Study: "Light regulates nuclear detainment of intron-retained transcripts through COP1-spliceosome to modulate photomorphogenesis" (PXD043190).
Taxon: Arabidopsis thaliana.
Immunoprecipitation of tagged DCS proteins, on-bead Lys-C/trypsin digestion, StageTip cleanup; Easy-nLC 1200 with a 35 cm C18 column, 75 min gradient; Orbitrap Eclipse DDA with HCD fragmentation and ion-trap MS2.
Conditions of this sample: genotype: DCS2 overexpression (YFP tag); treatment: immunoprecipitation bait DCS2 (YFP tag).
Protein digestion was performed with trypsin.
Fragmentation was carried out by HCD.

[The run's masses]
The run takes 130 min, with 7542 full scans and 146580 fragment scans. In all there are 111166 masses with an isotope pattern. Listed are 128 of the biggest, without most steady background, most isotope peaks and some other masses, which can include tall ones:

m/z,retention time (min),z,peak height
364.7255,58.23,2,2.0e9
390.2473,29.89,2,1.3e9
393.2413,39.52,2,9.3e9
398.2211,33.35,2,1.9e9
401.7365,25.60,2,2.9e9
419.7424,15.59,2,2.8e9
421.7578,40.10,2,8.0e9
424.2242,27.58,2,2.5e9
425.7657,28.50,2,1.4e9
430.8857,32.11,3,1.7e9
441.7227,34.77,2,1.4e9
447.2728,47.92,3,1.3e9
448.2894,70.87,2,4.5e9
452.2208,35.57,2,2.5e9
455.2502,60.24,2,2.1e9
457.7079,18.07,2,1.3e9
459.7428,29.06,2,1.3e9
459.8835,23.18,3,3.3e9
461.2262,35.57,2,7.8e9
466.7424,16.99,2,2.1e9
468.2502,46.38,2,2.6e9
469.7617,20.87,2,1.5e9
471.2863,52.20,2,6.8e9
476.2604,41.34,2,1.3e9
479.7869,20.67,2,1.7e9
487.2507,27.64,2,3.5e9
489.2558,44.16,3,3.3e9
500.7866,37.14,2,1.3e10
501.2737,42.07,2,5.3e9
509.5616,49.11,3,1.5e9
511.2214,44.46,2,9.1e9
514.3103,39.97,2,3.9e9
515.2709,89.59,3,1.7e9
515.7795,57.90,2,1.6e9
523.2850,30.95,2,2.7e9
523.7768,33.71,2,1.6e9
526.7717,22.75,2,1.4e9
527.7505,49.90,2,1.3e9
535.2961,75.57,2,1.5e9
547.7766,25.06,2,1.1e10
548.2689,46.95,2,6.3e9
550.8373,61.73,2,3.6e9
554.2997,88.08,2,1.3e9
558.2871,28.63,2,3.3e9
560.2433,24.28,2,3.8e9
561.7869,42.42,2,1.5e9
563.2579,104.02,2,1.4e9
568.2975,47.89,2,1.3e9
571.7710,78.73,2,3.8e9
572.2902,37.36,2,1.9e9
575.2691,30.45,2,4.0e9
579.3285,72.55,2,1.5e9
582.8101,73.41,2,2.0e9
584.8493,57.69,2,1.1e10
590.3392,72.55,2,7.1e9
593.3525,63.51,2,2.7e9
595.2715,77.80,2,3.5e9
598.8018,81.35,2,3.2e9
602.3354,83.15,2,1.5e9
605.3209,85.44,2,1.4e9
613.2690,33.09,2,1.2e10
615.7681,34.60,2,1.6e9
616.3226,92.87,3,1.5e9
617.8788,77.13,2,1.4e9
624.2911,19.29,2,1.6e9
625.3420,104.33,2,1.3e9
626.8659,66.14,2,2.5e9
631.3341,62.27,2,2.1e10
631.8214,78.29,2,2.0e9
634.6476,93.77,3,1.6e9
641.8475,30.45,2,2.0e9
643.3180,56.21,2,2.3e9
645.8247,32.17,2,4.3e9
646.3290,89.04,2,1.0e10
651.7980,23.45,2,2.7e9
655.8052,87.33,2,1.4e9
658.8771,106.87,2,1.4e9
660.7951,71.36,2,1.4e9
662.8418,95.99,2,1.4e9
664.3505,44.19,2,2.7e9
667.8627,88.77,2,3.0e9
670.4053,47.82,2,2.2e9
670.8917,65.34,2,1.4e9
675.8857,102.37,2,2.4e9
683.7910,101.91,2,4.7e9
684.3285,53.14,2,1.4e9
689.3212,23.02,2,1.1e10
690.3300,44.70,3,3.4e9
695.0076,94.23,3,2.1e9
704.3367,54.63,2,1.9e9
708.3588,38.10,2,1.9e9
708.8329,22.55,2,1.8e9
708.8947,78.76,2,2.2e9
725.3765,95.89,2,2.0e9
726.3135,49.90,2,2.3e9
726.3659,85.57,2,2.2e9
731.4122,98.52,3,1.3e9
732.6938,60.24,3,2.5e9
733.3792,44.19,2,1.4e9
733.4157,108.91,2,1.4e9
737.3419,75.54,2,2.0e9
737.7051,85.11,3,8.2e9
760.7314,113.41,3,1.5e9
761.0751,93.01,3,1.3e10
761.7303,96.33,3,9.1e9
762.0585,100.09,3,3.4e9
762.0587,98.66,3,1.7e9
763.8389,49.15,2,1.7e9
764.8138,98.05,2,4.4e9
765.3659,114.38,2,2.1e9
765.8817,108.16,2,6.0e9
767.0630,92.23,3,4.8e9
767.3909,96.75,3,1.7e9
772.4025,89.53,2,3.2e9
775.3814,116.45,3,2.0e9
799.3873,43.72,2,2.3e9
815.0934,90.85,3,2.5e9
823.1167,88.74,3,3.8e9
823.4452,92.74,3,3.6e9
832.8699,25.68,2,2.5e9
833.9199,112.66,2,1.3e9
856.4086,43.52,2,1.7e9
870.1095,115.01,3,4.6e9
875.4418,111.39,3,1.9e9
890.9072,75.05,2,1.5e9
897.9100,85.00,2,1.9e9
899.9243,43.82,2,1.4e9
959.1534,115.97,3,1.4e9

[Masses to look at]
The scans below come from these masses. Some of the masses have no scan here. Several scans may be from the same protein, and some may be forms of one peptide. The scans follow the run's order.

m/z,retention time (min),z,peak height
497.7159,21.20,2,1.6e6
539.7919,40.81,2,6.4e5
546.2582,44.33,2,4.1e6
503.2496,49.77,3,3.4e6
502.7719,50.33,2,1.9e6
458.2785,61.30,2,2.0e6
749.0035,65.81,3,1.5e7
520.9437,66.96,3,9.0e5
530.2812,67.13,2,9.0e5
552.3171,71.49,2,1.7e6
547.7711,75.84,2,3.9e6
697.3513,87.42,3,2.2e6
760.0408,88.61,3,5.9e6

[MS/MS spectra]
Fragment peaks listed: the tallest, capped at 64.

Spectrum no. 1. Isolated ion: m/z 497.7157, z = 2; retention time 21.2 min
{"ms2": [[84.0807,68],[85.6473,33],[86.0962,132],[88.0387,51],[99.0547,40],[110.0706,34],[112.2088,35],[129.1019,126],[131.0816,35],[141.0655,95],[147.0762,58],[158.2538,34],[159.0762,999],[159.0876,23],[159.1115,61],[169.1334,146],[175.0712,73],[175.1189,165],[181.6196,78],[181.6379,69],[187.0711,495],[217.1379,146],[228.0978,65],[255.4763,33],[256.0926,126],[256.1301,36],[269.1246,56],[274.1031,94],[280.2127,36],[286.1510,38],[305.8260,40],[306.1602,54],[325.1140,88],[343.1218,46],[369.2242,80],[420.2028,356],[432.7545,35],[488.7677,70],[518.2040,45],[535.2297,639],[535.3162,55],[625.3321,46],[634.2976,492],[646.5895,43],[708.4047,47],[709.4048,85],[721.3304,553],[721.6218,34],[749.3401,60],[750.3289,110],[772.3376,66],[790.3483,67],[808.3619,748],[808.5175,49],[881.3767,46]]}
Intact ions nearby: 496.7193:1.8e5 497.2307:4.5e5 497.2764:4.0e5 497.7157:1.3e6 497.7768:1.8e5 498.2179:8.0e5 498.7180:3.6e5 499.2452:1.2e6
Ions assigned: y1 +R at 175.1189, y2 +M at 306.1602, y3 +N at 420.2028, y4 +D at 535.2297, y5 +V at 634.2976, y6 +S at 721.3304, y7 +S at 808.3619, b2 +DA at 187.0711, b3 +S at 274.1031, y4-NH3 at 518.2040, y7-H2O at 790.3483, b3-H2O at 256.0926, b4-H2O at 343.1218, a1 at 88.0387, a2 at 159.0762, int. SS-CO at 147.0762, int. SS at 175.0712
Potential peptides:
1. DASSVDNMR (confidence 0.99)
Protein: Glycerol-3-phosphate acyltransferase, chloroplastic (ATS1, Q43307)

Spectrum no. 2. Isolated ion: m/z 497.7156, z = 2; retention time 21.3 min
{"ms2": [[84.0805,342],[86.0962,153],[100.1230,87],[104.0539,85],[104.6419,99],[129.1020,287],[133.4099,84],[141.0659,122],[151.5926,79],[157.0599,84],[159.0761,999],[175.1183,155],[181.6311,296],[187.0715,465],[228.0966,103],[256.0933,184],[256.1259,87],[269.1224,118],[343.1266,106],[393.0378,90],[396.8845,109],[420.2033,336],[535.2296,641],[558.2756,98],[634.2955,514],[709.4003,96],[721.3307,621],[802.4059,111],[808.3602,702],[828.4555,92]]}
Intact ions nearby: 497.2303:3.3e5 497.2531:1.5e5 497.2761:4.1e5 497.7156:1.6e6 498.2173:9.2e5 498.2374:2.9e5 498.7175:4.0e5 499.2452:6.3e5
Same precursor as scan 1 and at about the same time. Shared peaks include that scan's b2, y1, y3, y4, y5, y6 and y7.
Ions assigned: y1 +R at 175.1183, y3 +NM at 420.2033, y4 +D at 535.2296, y5 +V at 634.2955, y6 +S at 721.3307, y7 +S at 808.3602, b2 +DA at 187.0715, b3-H2O at 256.0933, b4-H2O at 343.1266, a2 at 159.0761, imm. M at 104.0539
Potential peptides:
1. DASSVDNMR (confidence 0.99)
Protein: Glycerol-3-phosphate acyltransferase, chloroplastic (ATS1, Q43307)

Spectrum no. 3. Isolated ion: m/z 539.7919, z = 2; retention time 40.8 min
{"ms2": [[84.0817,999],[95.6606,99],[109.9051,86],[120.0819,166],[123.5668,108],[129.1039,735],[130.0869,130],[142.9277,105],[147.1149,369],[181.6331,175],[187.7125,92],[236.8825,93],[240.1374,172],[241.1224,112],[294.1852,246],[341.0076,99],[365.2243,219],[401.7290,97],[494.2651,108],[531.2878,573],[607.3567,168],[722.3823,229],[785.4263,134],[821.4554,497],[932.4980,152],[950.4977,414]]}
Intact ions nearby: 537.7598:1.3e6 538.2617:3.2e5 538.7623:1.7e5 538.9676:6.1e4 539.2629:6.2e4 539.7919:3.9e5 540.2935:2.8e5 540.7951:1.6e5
Ions assigned: y1 +K at 147.1149, y2 +F at 294.1852, y3 +A at 365.2243, y4 +E at 494.2651, y5 +I at 607.3567, y6 +D at 722.3823, y7 +V at 821.4554, y8 +E at 950.4977, y1-H2O at 129.1039, y1-NH3 at 130.0869, b2-H2O at 240.1374, b2-NH3 at 241.1224, precursor-NH3(2+) at 531.2878, imm. K-NH3 at 84.0817, imm. F at 120.0819
Potential peptides:
1. KEVDIEAFK (confidence 0.99)
Protein: External alternative NAD(P)H-ubiquinone oxidoreductase B1, mitochondrial (NDB1, Q1JPL4)

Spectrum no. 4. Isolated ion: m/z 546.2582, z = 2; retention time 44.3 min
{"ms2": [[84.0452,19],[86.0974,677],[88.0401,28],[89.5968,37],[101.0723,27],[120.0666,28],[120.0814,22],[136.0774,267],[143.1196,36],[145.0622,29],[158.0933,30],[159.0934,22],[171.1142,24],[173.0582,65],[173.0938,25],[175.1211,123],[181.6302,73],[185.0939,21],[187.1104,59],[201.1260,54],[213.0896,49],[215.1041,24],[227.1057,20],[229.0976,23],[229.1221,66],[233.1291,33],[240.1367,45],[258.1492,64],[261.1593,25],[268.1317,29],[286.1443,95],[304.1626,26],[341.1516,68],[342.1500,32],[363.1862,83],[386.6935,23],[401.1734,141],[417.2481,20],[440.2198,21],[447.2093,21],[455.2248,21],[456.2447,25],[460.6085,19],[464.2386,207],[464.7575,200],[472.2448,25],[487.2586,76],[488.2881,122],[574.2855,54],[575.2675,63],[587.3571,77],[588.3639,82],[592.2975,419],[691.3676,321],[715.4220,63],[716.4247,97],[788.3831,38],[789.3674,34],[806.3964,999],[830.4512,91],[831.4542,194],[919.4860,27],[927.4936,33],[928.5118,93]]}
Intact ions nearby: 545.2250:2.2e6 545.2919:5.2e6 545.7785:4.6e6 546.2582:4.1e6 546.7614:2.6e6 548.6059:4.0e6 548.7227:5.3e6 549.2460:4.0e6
Ions assigned: y1 +R at 175.1211, y3 +GM at 363.1862, y4 +T at 464.2386, y5 +Q at 592.2975, y6 +V at 691.3676, y7 +D at 806.3964, y8 +I at 919.4860, b2 +DG at 173.0582, b3 +I at 286.1443, b4 +D at 401.1734, y1-NH3 at 158.0933, y4-NH3 at 447.2093, y5-H2O at 574.2855, y5-NH3 at 575.2675, y7-H2O at 788.3831, y7-NH3 at 789.3674, b3-H2O at 268.1317, a1 at 88.0401, a2 at 145.0622, a3 at 258.1492, int. GI-CO at 143.1196, int. GI at 171.1142, int. DV-CO at 187.1104, int. ID-CO at 201.1260, int. DV at 215.1041, int. ID at 229.1221, imm. Q-NH3 at 84.0452, imm. L/I at 86.0974, imm. Q at 101.0723
Potential peptides:
1. DGIDVQTGMR (confidence 0.95)
Protein: External alternative NAD(P)H-ubiquinone oxidoreductase B1, mitochondrial (NDB1, Q1JPL4)

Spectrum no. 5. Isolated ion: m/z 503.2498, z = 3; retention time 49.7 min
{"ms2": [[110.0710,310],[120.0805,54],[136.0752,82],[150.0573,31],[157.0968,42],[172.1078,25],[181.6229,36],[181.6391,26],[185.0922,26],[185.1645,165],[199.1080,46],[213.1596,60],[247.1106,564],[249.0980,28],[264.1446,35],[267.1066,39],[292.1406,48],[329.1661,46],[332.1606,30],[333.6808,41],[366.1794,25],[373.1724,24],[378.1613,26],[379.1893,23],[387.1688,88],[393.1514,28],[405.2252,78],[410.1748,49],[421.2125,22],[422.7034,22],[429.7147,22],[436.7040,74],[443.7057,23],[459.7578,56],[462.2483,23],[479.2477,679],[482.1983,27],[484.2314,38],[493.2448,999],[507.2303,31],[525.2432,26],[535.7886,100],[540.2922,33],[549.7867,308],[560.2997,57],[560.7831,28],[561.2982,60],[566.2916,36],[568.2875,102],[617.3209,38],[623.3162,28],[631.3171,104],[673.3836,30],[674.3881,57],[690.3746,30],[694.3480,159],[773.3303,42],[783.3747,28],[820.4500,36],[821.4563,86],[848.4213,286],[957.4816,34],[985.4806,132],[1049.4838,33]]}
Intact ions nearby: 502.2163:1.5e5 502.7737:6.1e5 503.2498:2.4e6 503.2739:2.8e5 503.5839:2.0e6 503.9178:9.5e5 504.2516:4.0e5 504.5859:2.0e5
Ions assigned: y1 +M at 150.0573, y2 +P at 247.1106, y3 +Y at 410.1748, b2 +LV at 213.1596, b5 +EHS at 566.2916, b6 +G at 623.3162, b7 +A at 694.3480, b9 +PG at 848.4213, b10 +H at 985.4806, b10(2+) at 493.2448, b11(2+) +I at 549.7867, b12(2+) +Y at 631.3171, a2 at 185.1645, a10 at 957.4816, int. EH-H2O at 249.0980, int. EH at 267.1066, int. PGH at 292.1406, int. PGHI at 405.2252, int. PGHIY at 568.2875, imm. H at 110.0710, imm. Y at 136.0752
Potential peptides:
1. LVEHSGAPGHIYPM (confidence 0.99)
Protein: Glycerol-3-phosphate acyltransferase, chloroplastic (ATS1, Q43307)

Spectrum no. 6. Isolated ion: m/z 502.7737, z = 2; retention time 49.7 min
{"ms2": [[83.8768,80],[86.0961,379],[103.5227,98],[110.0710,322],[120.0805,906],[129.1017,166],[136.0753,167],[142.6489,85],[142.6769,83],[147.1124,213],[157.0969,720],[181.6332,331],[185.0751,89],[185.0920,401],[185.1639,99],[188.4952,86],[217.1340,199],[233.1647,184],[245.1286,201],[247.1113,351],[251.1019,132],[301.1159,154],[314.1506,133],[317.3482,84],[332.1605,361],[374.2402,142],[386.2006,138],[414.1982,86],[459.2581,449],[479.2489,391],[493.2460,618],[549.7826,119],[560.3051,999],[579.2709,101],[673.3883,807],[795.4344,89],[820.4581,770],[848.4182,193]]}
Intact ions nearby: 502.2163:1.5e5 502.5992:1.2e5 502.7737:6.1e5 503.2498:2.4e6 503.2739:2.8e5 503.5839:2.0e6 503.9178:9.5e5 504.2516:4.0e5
Ions assigned: y1 +K at 147.1124, y3 +NI at 374.2402, y5 +GE at 560.3051, y6 +I at 673.3883, y7 +F at 820.4581, y8(2+) +P at 459.2581, b2 +SP at 185.0920, b3 +F at 332.1605, y1-H2O at 129.1017, b3-H2O at 314.1506, a2 at 157.0969, int. PF-CO at 217.1340, int. PF at 245.1286, int. GEN at 301.1159, int. IGEN at 414.1982, imm. L/I at 86.0961, imm. F at 120.0805
Potential peptides:
1. SPFIGENIK (confidence 0.99)
Protein: Glycerol-3-phosphate acyltransferase, chloroplastic (ATS1, Q43307)

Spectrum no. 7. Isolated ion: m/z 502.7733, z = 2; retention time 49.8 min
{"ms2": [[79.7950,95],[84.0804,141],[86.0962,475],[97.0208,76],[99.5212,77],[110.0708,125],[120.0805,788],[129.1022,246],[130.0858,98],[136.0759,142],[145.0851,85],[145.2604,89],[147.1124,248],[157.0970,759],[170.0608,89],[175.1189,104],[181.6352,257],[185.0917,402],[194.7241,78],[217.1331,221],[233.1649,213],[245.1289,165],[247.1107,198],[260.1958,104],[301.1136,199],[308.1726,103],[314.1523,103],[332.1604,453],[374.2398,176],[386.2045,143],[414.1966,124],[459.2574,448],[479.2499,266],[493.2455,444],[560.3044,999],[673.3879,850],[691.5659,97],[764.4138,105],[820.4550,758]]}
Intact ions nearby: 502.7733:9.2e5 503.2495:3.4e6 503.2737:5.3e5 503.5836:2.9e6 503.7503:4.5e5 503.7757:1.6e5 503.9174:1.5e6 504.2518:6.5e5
Same precursor as scan 6 and at about the same time. Shared peaks include scan 6's b2, b3, y1, y3, y5, y6, y7 and y8(2+).
Ions assigned: y1 +K at 147.1124, y2 +I at 260.1958, y3 +N at 374.2398, y5 +GE at 560.3044, y6 +I at 673.3879, y7 +F at 820.4550, y8(2+) +P at 459.2574, b2 +SP at 185.0917, b3 +F at 332.1604, y1-H2O at 129.1022, y1-NH3 at 130.0858, b3-H2O at 314.1523, a2 at 157.0970, int. PF-CO at 217.1331, int. PF at 245.1289, int. GEN at 301.1136, int. IGEN at 414.1966, imm. K-NH3 at 84.0804, imm. L/I at 86.0962, imm. F at 120.0805
Potential peptides:
1. SPFIGENIK (confidence 0.99)
Protein: Glycerol-3-phosphate acyltransferase, chloroplastic (ATS1, Q43307)

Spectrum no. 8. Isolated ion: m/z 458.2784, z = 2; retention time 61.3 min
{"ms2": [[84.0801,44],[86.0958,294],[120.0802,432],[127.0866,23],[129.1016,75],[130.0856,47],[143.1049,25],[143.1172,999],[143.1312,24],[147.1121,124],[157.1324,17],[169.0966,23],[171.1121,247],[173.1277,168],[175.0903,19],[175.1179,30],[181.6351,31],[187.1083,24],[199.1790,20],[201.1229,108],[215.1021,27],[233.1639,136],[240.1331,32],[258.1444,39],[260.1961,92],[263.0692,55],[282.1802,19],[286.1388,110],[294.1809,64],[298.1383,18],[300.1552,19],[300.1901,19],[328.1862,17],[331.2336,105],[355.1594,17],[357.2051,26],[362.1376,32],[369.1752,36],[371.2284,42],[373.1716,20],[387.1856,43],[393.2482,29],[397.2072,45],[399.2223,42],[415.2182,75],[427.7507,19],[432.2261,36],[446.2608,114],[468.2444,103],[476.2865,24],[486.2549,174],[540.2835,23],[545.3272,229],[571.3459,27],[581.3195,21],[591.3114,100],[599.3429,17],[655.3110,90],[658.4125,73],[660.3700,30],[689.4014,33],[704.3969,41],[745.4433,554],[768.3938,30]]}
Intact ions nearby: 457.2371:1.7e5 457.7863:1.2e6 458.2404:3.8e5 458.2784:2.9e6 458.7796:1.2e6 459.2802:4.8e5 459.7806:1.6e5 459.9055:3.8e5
Ions assigned: y1 +K at 147.1121, y2 +I at 260.1961, y3 +A at 331.2336, y4 +D at 446.2608, y5 +V at 545.3272, y6 +I at 658.4125, y7 +S at 745.4433, b2 +AV at 171.1121, b3 +S at 258.1444, b4 +I at 371.2284, y1-H2O at 129.1016, y1-NH3 at 130.0856, b3-H2O at 240.1331, a2 at 143.1172, int. VS-H2O at 169.0966, int. SI-CO at 173.1277, int. VS at 187.1083, int. SI at 201.1229, int. VD at 215.1021, int. VSI-H2O at 282.1802, int. VDA at 286.1388, int. DAI at 300.1552, int. VSI at 300.1901, int. IVD at 328.1862, int. IVDA at 399.2223, int. SIVD at 415.2182, imm. K-NH3 at 84.0801, imm. L/I at 86.0958
Potential peptides:
1. AVSIVDAIK (confidence 0.99)
Protein: Malate dehydrogenase [NADP], chloroplastic (At5g58330, Q8H1E2)

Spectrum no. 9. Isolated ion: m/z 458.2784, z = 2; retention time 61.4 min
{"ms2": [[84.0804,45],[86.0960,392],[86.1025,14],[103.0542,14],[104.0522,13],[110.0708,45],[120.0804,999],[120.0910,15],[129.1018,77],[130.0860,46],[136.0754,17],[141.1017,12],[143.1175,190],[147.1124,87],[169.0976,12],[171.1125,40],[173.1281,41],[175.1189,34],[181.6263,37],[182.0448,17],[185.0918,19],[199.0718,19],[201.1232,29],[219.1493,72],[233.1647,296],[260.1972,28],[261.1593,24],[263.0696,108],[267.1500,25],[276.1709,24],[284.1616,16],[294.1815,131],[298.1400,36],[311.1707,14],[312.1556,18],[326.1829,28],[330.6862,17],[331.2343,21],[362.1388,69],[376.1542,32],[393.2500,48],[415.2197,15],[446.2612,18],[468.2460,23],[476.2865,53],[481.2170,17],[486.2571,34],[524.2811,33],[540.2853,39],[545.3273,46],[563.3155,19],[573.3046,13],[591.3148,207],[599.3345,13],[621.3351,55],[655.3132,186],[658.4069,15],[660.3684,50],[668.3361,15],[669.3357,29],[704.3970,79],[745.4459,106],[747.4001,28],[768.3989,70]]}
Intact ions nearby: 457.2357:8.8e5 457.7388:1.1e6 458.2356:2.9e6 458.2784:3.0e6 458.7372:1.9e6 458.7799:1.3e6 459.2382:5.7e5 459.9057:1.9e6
Same precursor as scan 8 and at about the same time. Recurring here: scan 8's b2, y1, y2, y3, y4, y5, y6 and y7.
Ions assigned: y1 +K at 147.1124, y2 +I at 260.1972, y3 +A at 331.2343, y4 +D at 446.2612, y5 +V at 545.3273, y6 +I at 658.4069, y7 +S at 745.4459, b2 +AV at 171.1125, y1-H2O at 129.1018, y1-NH3 at 130.0860, a2 at 143.1175, int. SIVD at 415.2197, imm. K-NH3 at 84.0804, imm. L/I at 86.0960
Potential peptides:
1. AVSIVDAIK (confidence 0.95)
Protein: Malate dehydrogenase [NADP], chloroplastic (At5g58330, Q8H1E2)

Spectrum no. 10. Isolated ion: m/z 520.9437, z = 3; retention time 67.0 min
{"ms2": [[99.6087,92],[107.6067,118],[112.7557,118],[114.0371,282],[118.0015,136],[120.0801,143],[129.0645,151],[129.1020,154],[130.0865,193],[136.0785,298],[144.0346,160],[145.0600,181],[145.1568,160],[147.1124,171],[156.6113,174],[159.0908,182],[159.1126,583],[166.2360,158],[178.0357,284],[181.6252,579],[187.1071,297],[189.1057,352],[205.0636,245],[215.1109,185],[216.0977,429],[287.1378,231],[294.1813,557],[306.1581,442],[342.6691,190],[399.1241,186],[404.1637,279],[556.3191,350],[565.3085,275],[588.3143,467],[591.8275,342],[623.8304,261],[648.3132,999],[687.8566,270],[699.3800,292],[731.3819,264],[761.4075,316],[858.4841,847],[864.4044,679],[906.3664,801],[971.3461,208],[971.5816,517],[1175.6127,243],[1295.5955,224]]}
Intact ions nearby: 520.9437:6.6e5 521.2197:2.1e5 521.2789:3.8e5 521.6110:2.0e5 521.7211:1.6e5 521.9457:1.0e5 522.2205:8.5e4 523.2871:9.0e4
Ions assigned: y1 +K at 147.1124, y2 +F at 294.1813, y7 at 858.4841, y8 +I at 971.5816, y10 +GM[Oxidation] at 1175.6127, y10(2+) at 588.3143, y11(2+) +A at 623.8304, y13(2+) +GA at 687.8566, y14(2+) +S at 731.3819, b2 +VS at 187.1071, y1-H2O at 129.1020, y1-NH3 at 130.0865, y10-CH4SO(2+) at 556.3191, y14-CH4SO(2+) at 699.3800, a2 at 159.1126, int. SGA at 216.0977, imm. F at 120.0801
Potential peptides:
1. VSGAAGM[Oxidation]ISNHLLFK (confidence 0.99)
Protein: Malate dehydrogenase [NADP], chloroplastic (At5g58330, Q8H1E2)

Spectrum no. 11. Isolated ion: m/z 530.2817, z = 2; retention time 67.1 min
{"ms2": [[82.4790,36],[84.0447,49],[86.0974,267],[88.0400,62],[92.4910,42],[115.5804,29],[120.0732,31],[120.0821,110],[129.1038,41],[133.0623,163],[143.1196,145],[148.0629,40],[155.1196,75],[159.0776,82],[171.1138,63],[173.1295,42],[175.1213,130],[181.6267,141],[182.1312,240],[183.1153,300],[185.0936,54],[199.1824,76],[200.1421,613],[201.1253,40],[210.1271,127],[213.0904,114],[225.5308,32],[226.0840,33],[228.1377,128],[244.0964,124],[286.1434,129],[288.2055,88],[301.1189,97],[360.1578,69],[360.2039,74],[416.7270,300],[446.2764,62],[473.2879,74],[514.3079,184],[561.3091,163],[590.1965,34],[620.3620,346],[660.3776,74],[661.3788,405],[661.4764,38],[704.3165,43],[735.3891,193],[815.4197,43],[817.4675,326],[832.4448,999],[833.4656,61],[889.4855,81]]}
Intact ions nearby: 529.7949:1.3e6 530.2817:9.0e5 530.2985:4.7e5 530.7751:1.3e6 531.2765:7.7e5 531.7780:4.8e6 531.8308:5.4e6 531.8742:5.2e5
Ions assigned: y1 +R at 175.1213, y3 +NA at 360.2039, y4 +L at 473.2879, y5 +F at 620.3620, y6 +D at 735.3891, y7 +P at 832.4448, y7(2+) at 416.7270, b2 +QV at 228.1377, y7-NH3 at 815.4197, b2-H2O at 210.1271, a2 at 200.1421, int. PD-CO at 185.0936, int. PD at 213.0904, int. PDF at 360.1578, imm. Q-NH3 at 84.0447, imm. L/I at 86.0974, imm. D at 88.0400, imm. F at 120.0821
Potential peptides:
1. QVPDFLNAR (confidence 0.99)
Protein: Malate dehydrogenase [NADP], chloroplastic (At5g58330, Q8H1E2)

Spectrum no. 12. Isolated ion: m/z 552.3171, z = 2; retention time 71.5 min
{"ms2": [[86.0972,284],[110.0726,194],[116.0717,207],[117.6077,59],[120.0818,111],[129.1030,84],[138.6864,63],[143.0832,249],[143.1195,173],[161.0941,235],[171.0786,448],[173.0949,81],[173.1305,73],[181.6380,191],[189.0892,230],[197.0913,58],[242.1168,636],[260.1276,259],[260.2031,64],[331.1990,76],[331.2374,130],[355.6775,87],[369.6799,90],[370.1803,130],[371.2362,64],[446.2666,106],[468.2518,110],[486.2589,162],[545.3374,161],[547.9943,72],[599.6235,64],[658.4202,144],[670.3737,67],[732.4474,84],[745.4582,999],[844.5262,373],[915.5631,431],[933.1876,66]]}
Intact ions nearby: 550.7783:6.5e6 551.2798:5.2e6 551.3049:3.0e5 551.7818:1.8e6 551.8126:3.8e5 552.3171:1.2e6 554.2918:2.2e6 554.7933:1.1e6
Relative to scan 8, this peptide measures about 188.08 Da heavier. The peaks in common include scan 8's y2, y3, y4, y5, y6 and y7.
Ions assigned: y2 +IK at 260.2031, y3 +A at 331.2374, y4 +D at 446.2666, y5 +V at 545.3374, y6 +I at 658.4202, y7 +S at 745.4582, y8 +V at 844.5262, y9 +A at 915.5631, b2 +ST at 189.0892, b3 +A at 260.1276, y1-H2O at 129.1030, b2-H2O at 171.0786, b3-H2O at 242.1168, a2 at 161.0941, int. TA at 173.0949, int. AVSI at 371.2362, imm. L/I at 86.0972
Potential peptides:
1. STAVSIVDAIK (confidence 0.99)
Protein: Malate dehydrogenase [NADP], chloroplastic (At5g58330, Q8H1E2)

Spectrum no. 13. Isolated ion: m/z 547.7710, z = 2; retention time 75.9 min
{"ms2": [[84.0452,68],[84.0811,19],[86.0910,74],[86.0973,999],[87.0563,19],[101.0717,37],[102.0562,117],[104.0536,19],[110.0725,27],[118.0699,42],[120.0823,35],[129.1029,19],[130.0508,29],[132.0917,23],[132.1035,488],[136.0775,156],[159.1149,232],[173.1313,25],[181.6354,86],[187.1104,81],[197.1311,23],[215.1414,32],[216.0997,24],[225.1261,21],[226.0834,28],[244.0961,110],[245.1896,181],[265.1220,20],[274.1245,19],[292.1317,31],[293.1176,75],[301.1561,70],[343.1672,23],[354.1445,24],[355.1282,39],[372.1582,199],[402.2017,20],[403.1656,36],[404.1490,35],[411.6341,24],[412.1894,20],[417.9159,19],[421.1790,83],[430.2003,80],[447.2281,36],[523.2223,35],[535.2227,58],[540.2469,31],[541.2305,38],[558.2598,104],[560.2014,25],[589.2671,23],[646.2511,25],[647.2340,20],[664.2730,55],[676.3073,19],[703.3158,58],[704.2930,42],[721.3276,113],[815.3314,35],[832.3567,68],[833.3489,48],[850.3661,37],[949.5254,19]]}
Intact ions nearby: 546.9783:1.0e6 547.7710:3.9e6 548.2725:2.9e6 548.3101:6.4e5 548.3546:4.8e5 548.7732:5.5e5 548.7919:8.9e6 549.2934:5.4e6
Ions assigned: y1 +L at 132.1035, y2 +I at 245.1896, b2 +SV at 187.1104, b3 +N at 301.1561, b4 +E at 430.2003, b5 +Q at 558.2598, b6 +Y at 721.3276, b7 +E at 850.3661, b4-H2O at 412.1894, b5-H2O at 540.2469, b5-NH3 at 541.2305, b6-H2O at 703.3158, b6-NH3 at 704.2930, b7-H2O at 832.3567, b7-NH3 at 833.3489, a2 at 159.1149, a4 at 402.2017, int. NE-CO at 216.0997, int. NE-H2O at 226.0834, int. NE at 244.0961, int. YE-CO at 265.1220, int. QY at 292.1317, int. YE at 293.1176, int. VNE at 343.1672, int. NEQ-H2O at 354.1445, int. NEQ at 372.1582, int. EQY-H2O at 403.1656, int. EQY at 421.1790, int. NEQY at 535.2227, imm. E-H2O at 84.0452, imm. L/I at 86.0973, imm. N at 87.0563, imm. Q at 101.0717, imm. E at 102.0562, imm. Y at 136.0775
Potential peptides:
1. SVNEQYEIL (confidence 0.99)
Protein: Glycerol-3-phosphate acyltransferase, chloroplastic (ATS1, Q43307)

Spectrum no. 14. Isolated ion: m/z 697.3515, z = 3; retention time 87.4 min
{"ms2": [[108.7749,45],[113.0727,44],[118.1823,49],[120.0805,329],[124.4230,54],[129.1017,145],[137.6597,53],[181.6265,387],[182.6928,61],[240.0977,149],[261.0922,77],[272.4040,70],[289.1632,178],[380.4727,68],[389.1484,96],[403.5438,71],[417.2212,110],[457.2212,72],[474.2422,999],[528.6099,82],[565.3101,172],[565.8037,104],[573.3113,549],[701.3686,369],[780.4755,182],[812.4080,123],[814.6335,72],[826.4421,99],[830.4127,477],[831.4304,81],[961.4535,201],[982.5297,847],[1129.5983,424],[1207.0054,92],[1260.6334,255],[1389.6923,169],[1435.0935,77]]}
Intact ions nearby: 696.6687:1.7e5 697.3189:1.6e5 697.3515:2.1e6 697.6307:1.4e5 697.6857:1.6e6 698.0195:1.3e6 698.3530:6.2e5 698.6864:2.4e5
Ions assigned: y3 +GGR at 289.1632, y4 +Q at 417.2212, y5 +G at 474.2422, y6 +V at 573.3113, y7 +Q at 701.3686, y8 +E at 830.4127, y9 +M at 961.4535, b8 at 780.4755, b10 +SD at 982.5297, b11 +F at 1129.5983, b11(2+) at 565.3101, b12 +M at 1260.6334, b13 +E at 1389.6923, y5-NH3 at 457.2212, y8-H2O at 812.4080, a2 at 129.1017, int. ME at 261.0922, int. MEQ at 389.1484, imm. F at 120.0805
Potential peptides:
1. GVGTRPVISDFMEQVGQGGR (confidence 0.90)
Protein: External alternative NAD(P)H-ubiquinone oxidoreductase B1, mitochondrial (NDB1, Q1JPL4)

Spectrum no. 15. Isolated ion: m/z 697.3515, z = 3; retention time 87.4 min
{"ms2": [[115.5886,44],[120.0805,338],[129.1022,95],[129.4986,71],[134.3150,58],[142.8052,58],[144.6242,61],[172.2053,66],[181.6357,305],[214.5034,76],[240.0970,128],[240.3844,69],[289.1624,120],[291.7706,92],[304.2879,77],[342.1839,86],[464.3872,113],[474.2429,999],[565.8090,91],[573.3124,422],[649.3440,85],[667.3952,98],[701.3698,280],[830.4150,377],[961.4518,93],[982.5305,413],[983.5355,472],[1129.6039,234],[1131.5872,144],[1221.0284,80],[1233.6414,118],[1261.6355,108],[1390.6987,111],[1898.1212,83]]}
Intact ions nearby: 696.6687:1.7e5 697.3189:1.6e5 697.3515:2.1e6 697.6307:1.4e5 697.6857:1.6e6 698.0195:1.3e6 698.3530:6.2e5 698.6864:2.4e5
Same precursor as scan 14 and at about the same time. The peaks in common include scan 14's b10, b11, y3, y5, y6, y7, y8 and y9.
Ions assigned: y3 +GGR at 289.1624, y5 +GQ at 474.2429, y6 +V at 573.3124, y7 +Q at 701.3698, y8 +E at 830.4150, y9 +M at 961.4518, b7 at 667.3952, b10 +ISD at 982.5305, b11 +F at 1129.6039, a2 at 129.1022, imm. F at 120.0805, b10 iso1 at 983.5355
Potential peptides:
1. GVGTRPVISDFMEQVGQGGR (confidence 0.90)
Protein: External alternative NAD(P)H-ubiquinone oxidoreductase B1, mitochondrial (NDB1, Q1JPL4)

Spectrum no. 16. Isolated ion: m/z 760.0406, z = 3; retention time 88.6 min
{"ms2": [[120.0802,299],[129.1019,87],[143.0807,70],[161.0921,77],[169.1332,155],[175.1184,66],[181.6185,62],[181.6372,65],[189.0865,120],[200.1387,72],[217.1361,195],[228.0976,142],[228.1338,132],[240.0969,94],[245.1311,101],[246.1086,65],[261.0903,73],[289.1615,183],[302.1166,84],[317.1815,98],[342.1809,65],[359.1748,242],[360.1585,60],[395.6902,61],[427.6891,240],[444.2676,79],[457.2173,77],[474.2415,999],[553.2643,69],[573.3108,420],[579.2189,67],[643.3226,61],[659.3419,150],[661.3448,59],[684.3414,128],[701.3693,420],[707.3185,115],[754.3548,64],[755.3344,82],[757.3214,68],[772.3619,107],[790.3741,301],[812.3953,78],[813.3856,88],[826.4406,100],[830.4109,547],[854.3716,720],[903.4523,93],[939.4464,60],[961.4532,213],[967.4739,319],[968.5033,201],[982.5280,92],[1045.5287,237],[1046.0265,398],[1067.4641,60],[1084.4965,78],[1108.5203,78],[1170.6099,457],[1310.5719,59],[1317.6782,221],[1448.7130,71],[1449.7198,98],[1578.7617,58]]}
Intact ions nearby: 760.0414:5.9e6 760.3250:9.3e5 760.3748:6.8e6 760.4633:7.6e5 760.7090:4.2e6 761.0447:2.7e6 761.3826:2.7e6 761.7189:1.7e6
Compared with scan 14, this peptide measures about 188.07 Da heavier. Shared peaks include that scan's y3, y5, y6, y7, y8 and y9. Shifted by that mass: scan 14's b10 to 1170.6099 (b12 here), b11 to 1317.6782 (b13 here), b12 to 1448.7130 (b14 here).
Ions assigned: y1 +R at 175.1184, y3 +GG at 289.1615, y5 +GQ at 474.2415, y6 +V at 573.3108, y7 +Q at 701.3693, y8 +E at 830.4109, y9 +M at 961.4532, y10 +F at 1108.5203, y12 +SD at 1310.5719, y18(2+) at 967.4739, y20(2+) +GV at 1045.5287, b2 +ST at 189.0865, b3 +G at 246.1086, b7 at 659.3419, b12 at 1170.6099, b13 +F at 1317.6782, b14 +M at 1448.7130, y5-NH3 at 457.2173, y7-NH3 at 684.3414, y8-H2O at 812.3953, y8-NH3 at 813.3856, b3-H2O at 228.0976, a2 at 161.0921, int. QV-CO at 200.1387, int. QV at 228.1338, int. ME at 261.0903, imm. F at 120.0802, y20(2+) iso1 at 1046.0265, b14 iso1 at 1449.7198
Potential peptides:
1. STGVGTRPVISDFMEQVGQGGR (confidence 0.90)
Protein: External alternative NAD(P)H-ubiquinone oxidoreductase B1, mitochondrial (NDB1, Q1JPL4)

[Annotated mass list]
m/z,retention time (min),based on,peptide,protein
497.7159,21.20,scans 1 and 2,DASSVDNMR,ATS1
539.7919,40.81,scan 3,KEVDIEAFK,NDB1
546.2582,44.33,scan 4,DGIDVQTGMR,NDB1
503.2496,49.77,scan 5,LVEHSGAPGHIYPM,ATS1
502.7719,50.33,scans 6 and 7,SPFIGENIK,ATS1
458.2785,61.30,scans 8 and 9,AVSIVDAIK,At5g58330
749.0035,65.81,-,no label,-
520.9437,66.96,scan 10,VSGAAGM[Oxidation]ISNHLLFK,At5g58330
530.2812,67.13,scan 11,QVPDFLNAR,At5g58330
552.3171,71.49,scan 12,STAVSIVDAIK,At5g58330
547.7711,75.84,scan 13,SVNEQYEIL,ATS1
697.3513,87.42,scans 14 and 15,GVGTRPVISDFMEQVGQGGR,NDB1
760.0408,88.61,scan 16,STGVGTRPVISDFMEQVGQGGR,NDB1

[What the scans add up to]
- Scans 1, 2, 5, 6, 7 and 13: 4 peptides of Glycerol-3-phosphate acyltransferase, chloroplastic (ATS1, Q43307). These scans cover residues 246-254, 341-349, 351-364 and 427-435 of its 459 residues.
- Scans 3, 4, 14, 15 and 16: 4 peptides of External alternative NAD(P)H-ubiquinone oxidoreductase B1, mitochondrial (NDB1, Q1JPL4). These scans cover residues 282-291, 321-342 and 436-444 of its 571 residues.
- Scans 8, 9, 10, 11 and 12: 4 peptides of Malate dehydrogenase [NADP], chloroplastic (At5g58330, Q8H1E2). These scans cover residues 104-118, 286-294 and 336-346 of its 443 residues.